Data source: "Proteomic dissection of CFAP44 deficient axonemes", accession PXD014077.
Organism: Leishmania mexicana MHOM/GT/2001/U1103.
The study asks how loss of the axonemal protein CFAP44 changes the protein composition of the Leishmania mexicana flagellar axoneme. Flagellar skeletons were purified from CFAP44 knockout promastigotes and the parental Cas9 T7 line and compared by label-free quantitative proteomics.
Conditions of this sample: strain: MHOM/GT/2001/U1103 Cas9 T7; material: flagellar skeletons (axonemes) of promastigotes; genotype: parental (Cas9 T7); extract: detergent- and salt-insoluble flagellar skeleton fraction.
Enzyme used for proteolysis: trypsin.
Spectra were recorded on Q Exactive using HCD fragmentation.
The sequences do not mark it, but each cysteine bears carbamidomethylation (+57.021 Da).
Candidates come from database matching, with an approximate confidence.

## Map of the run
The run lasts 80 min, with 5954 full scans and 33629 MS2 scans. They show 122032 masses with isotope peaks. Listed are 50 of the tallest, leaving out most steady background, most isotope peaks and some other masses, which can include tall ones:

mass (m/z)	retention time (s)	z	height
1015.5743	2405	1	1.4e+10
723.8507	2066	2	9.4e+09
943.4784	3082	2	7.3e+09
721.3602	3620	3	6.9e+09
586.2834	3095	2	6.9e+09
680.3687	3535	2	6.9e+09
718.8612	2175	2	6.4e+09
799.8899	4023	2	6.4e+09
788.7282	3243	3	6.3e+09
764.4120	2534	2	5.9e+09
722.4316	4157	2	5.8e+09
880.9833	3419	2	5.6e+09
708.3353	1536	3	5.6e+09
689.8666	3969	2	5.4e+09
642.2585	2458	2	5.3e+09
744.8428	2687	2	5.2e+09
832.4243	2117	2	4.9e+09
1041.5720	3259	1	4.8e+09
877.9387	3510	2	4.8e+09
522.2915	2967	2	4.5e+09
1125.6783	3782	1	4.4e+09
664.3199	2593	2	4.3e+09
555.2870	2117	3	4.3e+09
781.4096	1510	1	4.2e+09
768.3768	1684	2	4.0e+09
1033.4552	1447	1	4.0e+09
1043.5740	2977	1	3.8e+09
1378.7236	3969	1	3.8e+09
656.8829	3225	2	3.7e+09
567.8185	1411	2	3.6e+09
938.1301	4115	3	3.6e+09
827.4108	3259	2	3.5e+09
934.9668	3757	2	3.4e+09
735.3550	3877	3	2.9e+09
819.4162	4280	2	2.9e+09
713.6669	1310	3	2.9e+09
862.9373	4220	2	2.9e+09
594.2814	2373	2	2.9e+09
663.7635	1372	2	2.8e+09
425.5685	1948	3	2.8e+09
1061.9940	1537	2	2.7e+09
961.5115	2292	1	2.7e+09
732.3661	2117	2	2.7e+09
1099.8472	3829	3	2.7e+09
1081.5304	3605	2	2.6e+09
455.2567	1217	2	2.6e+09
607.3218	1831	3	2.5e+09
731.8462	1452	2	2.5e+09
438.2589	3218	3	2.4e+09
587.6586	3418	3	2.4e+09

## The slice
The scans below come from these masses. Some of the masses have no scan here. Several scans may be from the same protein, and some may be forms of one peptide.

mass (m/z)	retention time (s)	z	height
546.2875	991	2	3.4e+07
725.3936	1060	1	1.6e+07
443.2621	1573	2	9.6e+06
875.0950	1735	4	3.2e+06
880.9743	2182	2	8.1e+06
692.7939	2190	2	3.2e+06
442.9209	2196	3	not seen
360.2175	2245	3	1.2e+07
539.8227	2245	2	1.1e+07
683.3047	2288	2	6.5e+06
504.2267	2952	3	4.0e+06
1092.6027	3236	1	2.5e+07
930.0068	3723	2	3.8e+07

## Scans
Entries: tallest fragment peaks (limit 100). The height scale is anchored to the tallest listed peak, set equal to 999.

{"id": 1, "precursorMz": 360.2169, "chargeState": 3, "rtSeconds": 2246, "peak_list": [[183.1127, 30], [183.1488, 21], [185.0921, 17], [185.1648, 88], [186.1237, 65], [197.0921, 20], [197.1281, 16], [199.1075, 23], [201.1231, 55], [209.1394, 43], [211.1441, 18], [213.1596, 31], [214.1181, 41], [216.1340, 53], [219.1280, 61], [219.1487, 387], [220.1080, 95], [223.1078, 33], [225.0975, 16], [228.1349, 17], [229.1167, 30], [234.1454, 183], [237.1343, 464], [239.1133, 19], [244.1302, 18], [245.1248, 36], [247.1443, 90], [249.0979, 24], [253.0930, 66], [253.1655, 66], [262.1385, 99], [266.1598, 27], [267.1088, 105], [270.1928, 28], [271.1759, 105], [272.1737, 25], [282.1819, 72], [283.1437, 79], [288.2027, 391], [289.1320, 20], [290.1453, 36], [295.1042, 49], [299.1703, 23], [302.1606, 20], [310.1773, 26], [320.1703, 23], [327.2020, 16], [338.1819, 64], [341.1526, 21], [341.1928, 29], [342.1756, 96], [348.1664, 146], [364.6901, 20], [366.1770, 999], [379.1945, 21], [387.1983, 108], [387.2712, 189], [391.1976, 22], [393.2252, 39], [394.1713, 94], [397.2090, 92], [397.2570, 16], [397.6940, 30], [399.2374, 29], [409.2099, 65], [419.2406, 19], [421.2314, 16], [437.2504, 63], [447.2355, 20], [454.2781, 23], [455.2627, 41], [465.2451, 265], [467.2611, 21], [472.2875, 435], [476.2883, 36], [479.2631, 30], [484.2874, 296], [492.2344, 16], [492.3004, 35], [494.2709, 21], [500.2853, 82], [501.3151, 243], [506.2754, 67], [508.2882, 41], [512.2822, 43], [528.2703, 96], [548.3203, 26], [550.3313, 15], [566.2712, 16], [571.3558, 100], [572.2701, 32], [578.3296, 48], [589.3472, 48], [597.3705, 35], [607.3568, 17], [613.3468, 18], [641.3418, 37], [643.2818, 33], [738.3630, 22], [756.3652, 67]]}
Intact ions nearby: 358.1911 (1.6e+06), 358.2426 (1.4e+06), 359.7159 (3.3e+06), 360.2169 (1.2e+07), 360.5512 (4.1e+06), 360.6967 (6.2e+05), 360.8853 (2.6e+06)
ID: VHEVLNVLR [confident]
From: ATP-binding cassette protein subfamily G, member 2 (ABCG2, E9AKN7)
Annotation: [(288.20, "y2+"), (387.27, "y3+"), (501.32, "y4+"), (237.13, "b2+"), (366.18, "b3+"), (465.25, "b4+"), (578.33, "b5+"), (270.19, "y2-H2O+"), (271.18, "y2-NH3+"), (484.29, "y4-NH3+"), (597.37, "y5-NH3+"), (348.17, "b3-H2O+"), (447.24, "b4-H2O+"), (209.14, "a2+"), (338.18, "a3+"), (437.25, "a4+"), (550.33, "a5+"), (185.16, "internal-VL-CO"), (186.12, "internal-NV-CO"), (201.12, "internal-EV-CO"), (213.16, "internal-VL"), (214.12, "internal-NV"), (228.13, "internal-LN"), (229.12, "internal-EV"), (239.11, "internal-HE-CO"), (249.10, "internal-HE-H2O"), (267.11, "internal-HE"), (327.20, "internal-VLN"), (479.26, "internal-HEVL")]

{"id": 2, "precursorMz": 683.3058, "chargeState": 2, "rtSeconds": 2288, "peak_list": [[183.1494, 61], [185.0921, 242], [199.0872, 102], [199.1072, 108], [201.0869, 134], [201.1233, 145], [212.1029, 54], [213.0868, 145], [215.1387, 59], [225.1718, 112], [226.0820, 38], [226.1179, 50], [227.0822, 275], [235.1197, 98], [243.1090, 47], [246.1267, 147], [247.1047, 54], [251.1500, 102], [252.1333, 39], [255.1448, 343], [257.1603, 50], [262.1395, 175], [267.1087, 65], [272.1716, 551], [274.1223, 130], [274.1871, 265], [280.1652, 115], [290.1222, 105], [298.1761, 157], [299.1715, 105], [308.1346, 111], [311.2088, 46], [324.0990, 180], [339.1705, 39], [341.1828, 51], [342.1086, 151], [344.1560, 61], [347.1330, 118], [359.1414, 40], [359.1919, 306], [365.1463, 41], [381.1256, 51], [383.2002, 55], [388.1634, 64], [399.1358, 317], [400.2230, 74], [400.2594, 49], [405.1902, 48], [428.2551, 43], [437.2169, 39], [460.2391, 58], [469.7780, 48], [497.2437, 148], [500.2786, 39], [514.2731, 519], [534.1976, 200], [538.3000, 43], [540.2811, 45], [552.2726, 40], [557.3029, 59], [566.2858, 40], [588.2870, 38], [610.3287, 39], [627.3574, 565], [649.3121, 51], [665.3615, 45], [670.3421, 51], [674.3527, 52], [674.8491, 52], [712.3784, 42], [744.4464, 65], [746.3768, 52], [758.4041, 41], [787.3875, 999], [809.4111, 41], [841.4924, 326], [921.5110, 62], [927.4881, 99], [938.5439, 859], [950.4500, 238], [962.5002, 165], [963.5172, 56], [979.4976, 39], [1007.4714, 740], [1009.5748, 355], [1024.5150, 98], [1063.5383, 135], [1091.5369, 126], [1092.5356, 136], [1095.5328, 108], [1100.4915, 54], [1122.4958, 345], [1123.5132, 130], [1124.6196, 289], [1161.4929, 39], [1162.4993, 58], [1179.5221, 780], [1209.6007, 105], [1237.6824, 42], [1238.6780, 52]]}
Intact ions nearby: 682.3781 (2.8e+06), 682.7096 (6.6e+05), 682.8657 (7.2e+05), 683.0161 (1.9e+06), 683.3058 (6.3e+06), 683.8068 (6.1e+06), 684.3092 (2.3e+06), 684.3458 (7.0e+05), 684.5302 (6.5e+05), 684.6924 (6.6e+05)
ID: WGDGYCINQPR [confident]
From: ATP-binding cassette protein subfamily G, member 2 (ABCG2, E9AKN7)
Annotation: [(272.17, "y2+"), (514.27, "y4+"), (627.36, "y5+"), (787.39, "y6+"), (950.45, "y7+"), (1007.47, "y8+"), (1122.50, "y9+"), (1179.52, "y10+"), (255.14, "y2-NH3+"), (383.20, "y3-NH3+"), (497.24, "y4-NH3+"), (610.33, "y5-NH3+"), (1162.50, "y10-NH3+"), (381.13, "internal-GYC"), (388.16, "internal-CIN")]

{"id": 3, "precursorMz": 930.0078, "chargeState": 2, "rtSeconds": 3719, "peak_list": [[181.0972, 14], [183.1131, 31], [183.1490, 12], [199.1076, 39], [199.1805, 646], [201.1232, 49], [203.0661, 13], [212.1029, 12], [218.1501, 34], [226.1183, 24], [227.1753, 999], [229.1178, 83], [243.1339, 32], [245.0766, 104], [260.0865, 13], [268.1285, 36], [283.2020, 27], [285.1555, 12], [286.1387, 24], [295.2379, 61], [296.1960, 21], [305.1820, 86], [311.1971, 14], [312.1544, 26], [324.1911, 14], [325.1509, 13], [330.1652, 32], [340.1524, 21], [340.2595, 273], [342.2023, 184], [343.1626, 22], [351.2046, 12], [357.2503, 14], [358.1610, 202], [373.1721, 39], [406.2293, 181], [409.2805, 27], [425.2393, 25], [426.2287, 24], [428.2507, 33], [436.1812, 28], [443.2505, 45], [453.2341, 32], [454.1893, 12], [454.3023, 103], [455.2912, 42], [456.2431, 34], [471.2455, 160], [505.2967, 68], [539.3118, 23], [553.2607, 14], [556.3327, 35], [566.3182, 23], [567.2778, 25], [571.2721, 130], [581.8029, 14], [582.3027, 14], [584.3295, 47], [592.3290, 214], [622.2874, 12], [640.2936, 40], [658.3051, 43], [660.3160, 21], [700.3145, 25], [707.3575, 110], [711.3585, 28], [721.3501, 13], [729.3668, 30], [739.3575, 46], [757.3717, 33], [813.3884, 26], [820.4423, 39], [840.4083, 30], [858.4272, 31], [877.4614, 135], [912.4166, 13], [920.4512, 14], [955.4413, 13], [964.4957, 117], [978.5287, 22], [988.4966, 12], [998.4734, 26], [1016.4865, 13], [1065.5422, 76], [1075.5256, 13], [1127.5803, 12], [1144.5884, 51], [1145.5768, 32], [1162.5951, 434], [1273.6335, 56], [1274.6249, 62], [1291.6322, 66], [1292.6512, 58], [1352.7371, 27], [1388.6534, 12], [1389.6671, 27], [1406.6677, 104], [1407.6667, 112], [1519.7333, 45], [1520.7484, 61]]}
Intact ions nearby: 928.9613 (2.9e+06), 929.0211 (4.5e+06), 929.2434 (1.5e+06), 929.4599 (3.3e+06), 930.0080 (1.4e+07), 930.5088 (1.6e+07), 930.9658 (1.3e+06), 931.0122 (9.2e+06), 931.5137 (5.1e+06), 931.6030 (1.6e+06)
ID: ILLLDEPTSGLDSVTSAK [confident]
From: ATP-binding cassette protein subfamily G, member 2 (ABCG2, E9AKN7)
Annotation: [(218.15, "y2+"), (305.18, "y3+"), (406.23, "y4+"), (505.30, "y5+"), (592.33, "y6+"), (707.36, "y7+"), (820.44, "y8+"), (877.46, "y9+"), (964.50, "y10+"), (1065.54, "y11+"), (1162.60, "y12+"), (581.80, "y12++"), (1291.63, "y13+"), (1406.67, "y14+"), (227.18, "b2+"), (340.26, "b3+"), (201.12, "y2-NH3+"), (1144.59, "y12-H2O+"), (1145.58, "y12-NH3+"), (1273.63, "y13-H2O+"), (1388.65, "y14-H2O+"), (199.18, "a2+"), (181.10, "internal-PT-H2O"), (199.11, "internal-PT"), (203.07, "internal-DS"), (229.12, "internal-LD"), (245.08, "internal-DE"), (268.13, "internal-PTS-H2O"), (286.14, "internal-PTS"), (340.15, "internal-LDE-H2O"), (342.20, "internal-LLD"), (343.16, "internal-PTSG"), (358.16, "internal-LDE"), (373.17, "internal-SGLD"), (456.24, "internal-PTSGL"), (471.25, "internal-LLDE"), (571.27, "internal-PTSGLD"), (582.30, "y12++ isotope"), (1407.67, "y14+ isotope")]

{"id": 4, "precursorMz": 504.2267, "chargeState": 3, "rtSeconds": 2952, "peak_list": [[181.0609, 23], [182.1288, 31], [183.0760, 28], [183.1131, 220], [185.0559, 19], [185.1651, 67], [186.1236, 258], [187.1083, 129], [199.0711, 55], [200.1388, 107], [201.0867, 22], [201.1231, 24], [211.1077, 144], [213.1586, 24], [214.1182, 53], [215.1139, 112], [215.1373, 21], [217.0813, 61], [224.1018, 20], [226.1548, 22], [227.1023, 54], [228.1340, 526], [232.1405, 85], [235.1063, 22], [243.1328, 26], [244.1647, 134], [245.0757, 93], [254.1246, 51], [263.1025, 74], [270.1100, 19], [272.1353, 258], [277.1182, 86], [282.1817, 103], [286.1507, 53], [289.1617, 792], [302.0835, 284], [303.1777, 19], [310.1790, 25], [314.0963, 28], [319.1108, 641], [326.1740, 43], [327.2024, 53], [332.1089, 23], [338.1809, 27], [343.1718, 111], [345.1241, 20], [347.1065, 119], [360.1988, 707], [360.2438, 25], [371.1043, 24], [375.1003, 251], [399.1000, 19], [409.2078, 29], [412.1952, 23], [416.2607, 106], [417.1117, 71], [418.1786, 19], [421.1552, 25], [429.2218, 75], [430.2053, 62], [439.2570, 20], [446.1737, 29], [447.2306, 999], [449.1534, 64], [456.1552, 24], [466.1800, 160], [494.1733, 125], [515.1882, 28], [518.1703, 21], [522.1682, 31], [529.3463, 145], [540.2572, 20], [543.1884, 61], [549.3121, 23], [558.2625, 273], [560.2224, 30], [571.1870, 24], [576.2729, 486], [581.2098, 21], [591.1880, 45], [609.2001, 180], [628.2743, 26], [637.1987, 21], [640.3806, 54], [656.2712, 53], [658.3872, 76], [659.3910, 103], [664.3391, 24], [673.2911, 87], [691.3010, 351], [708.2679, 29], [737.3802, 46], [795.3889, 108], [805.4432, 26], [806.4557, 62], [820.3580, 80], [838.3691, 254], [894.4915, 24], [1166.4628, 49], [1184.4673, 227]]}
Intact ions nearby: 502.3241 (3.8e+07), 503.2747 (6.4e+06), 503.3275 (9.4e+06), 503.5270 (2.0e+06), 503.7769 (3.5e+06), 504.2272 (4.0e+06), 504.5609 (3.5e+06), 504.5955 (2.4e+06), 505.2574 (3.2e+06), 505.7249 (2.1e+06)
ID: unassigned

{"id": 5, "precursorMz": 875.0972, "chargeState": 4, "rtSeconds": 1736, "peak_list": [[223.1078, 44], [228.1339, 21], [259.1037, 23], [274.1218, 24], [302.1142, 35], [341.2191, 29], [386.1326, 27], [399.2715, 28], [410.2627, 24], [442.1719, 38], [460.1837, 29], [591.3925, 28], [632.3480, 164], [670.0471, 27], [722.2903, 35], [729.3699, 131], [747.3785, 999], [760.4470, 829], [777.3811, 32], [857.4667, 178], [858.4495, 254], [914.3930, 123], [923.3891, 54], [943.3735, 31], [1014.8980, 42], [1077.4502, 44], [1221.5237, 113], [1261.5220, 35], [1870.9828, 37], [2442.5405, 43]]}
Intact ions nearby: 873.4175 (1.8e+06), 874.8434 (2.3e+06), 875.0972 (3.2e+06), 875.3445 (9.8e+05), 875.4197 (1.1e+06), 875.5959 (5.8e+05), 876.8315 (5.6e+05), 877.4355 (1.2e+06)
ID: not identified

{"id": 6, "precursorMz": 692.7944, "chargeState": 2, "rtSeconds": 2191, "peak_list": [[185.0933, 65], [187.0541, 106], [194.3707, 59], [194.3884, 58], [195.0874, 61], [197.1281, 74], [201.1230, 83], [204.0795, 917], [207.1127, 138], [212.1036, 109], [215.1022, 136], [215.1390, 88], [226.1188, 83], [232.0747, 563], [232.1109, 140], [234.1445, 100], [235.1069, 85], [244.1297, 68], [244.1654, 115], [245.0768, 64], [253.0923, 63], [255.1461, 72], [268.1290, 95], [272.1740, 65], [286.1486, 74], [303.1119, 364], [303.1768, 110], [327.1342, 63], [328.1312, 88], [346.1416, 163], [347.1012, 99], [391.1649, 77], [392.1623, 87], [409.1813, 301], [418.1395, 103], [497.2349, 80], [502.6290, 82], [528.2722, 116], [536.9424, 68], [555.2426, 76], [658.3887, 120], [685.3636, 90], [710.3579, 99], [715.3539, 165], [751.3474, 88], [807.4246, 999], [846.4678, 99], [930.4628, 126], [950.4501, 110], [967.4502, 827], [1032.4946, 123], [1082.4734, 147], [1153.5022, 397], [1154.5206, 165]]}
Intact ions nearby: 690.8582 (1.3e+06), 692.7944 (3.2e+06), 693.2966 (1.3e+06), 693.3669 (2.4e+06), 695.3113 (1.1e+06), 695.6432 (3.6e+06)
ID: CAADCPYMLQR [confident]
From: Uncharacterized protein (LMXM_22_0360, E9AVM0)
Annotation: [(303.18, "y2+"), (710.36, "y5+"), (807.42, "y6+"), (967.45, "y7+"), (1082.47, "y8+"), (1153.50, "y9+"), (232.07, "b2+"), (303.11, "b3+"), (418.14, "b4+"), (286.15, "y2-NH3+"), (204.08, "a2+"), (347.10, "internal-ADC"), (392.16, "internal-PYM")]

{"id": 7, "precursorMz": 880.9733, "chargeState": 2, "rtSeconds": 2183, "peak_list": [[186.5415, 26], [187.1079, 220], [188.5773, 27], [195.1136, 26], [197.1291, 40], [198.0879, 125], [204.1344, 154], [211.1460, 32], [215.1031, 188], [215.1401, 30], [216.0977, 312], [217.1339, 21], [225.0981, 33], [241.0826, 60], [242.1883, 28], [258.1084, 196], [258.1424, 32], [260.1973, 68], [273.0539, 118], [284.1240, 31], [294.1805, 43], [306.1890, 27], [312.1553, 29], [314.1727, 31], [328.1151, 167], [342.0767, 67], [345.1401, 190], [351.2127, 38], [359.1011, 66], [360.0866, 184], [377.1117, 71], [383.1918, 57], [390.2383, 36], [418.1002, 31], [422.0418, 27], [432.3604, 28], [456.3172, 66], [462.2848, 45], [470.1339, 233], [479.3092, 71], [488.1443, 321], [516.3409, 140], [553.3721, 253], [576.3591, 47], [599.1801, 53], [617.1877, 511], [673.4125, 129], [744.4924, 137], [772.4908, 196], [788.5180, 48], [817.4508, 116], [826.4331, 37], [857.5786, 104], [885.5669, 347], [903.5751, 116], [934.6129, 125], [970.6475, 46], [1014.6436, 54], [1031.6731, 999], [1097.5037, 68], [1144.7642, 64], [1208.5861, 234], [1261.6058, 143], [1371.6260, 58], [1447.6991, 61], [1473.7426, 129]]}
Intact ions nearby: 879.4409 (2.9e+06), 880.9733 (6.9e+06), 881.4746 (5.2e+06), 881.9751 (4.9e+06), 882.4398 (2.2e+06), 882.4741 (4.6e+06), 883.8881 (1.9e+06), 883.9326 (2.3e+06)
ID: unknown

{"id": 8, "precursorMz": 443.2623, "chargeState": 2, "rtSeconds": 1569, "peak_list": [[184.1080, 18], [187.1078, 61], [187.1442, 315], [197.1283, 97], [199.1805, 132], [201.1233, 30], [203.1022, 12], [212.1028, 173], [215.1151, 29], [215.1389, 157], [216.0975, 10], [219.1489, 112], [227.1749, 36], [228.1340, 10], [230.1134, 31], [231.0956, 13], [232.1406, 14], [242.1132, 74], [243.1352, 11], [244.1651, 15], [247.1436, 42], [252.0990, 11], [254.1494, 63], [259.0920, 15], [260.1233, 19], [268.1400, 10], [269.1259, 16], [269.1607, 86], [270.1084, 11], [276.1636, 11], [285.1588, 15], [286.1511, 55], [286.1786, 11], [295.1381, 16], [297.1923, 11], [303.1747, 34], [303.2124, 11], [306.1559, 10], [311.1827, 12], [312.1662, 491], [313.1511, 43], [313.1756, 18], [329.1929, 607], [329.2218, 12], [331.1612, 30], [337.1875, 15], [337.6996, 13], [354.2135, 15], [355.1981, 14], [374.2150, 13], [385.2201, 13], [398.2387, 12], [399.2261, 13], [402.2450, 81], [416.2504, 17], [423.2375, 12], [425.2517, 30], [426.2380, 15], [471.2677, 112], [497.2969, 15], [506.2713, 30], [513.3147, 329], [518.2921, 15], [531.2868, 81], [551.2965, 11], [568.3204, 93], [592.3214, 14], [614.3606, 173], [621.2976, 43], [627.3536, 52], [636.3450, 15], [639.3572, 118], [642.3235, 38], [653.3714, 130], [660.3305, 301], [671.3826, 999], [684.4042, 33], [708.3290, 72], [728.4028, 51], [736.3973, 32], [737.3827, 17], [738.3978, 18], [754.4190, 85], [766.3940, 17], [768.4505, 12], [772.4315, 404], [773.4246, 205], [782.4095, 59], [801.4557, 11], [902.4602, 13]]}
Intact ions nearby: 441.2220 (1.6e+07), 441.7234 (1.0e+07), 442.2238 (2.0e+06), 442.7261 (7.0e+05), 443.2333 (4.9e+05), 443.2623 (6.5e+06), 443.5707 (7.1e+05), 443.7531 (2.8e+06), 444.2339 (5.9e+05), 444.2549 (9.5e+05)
ID: LTGTALPGR [confident]
From: ATP-binding cassette protein subfamily G, member 2 (ABCG2, E9AKN7)
Annotation: [(232.14, "y2+"), (329.19, "y3+"), (513.31, "y5+"), (614.36, "y6+"), (671.38, "y7+"), (772.43, "y8+"), (215.14, "b2+"), (215.12, "y2-NH3+"), (311.18, "y3-H2O+"), (312.17, "y3-NH3+"), (425.25, "y4-NH3+"), (653.37, "y7-H2O+"), (754.42, "y8-H2O+"), (197.13, "b2-H2O+"), (254.15, "b3-H2O+"), (355.20, "b4-H2O+"), (426.24, "b5-H2O+"), (187.14, "a2+"), (244.17, "a3+"), (212.10, "internal-GTA-H2O"), (230.11, "internal-GTA"), (242.11, "internal-TGT-H2O"), (260.12, "internal-TGT"), (286.18, "internal-TAL"), (331.16, "internal-TGTA")]

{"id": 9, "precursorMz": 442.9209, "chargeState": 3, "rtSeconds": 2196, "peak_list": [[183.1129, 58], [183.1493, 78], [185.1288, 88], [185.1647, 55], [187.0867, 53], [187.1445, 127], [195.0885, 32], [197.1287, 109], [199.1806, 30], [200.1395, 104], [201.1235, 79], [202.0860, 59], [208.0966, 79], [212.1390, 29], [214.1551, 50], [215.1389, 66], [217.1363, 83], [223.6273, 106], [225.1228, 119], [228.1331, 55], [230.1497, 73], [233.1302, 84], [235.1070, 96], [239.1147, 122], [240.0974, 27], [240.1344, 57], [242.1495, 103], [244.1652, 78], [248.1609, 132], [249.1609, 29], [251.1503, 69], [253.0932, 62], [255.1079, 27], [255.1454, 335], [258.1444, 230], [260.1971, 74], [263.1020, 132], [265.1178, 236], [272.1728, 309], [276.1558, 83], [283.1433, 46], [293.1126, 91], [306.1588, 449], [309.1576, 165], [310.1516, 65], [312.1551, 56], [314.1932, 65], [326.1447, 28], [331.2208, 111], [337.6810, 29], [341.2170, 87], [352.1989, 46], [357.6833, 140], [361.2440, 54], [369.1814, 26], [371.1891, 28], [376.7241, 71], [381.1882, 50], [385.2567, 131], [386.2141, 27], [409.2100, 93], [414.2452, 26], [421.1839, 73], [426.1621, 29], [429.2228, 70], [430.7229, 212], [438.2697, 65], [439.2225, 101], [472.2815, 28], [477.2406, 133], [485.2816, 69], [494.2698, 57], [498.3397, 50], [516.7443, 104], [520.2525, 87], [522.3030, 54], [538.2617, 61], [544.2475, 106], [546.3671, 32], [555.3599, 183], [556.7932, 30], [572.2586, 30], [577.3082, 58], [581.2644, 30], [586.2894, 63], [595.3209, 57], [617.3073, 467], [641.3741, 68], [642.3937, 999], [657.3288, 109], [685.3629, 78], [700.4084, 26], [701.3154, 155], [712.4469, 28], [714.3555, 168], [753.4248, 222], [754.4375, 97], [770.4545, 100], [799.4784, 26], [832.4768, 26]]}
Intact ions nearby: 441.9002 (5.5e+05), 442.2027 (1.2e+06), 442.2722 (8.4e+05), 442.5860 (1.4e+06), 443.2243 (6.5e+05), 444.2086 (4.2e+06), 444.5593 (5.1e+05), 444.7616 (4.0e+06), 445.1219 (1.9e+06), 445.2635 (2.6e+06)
ID: not identified
Part of the spectrum fits: LQSGLLPR, 2+, precursor 442.27. Ions: b2+ 242.15, y2+ 272.17, y3+ 385.26, y4+ 498.34, y5+ 555.36, y6+ 642.39, y7+ 770.45

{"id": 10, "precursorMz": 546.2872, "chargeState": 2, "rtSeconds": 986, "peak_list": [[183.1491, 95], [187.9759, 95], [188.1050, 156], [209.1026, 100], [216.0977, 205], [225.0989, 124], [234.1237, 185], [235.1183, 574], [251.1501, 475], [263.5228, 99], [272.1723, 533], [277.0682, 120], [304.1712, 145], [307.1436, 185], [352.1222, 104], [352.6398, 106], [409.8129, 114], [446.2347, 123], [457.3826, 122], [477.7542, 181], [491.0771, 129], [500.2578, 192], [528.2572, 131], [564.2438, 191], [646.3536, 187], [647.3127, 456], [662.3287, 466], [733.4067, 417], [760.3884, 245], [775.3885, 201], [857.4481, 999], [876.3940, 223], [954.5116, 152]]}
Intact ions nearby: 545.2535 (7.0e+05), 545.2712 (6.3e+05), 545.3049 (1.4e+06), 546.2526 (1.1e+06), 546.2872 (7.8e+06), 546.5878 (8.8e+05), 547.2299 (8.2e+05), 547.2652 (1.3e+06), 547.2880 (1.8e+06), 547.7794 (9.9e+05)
ID: HPPLSAEGQR [leaning]
From: Uncharacterized protein (LMXM_03_0650, E9AJU8), if the peptide is right
Annotation: [(647.31, "y6+"), (760.39, "y7+"), (857.45, "y8+"), (954.51, "y9+"), (477.75, "y9++"), (235.12, "b2+"), (304.17, "a3+")]

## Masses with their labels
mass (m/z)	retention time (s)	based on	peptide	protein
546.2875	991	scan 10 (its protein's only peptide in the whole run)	HPPLSAEGQR (uncertain)	Uncharacterized protein (E9AJU8), if the peptide is right (rests on one peptide)
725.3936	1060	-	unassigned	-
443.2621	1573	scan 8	LTGTALPGR	ABCG2
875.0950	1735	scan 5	unassigned	-
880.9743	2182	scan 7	unassigned	-
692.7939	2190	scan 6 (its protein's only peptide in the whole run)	CAADCPYMLQR	Uncharacterized protein (E9AVM0) (rests on one peptide)
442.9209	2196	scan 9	unassigned	-
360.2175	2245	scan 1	VHEVLNVLR	ABCG2
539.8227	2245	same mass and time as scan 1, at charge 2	VHEVLNVLR	ABCG2
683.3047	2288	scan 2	WGDGYCINQPR	ABCG2
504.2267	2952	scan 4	unassigned	-
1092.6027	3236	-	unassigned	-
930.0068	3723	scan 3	ILLLDEPTSGLDSVTSAK	ABCG2

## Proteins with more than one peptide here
- Scans 1, 2, 3 and 8: 4 peptides of ATP-binding cassette protein subfamily G, member 2 (ABCG2, E9AKN7). These scans cover residues 88-96, 184-192, 230-247 and 603-613 of its 663 residues.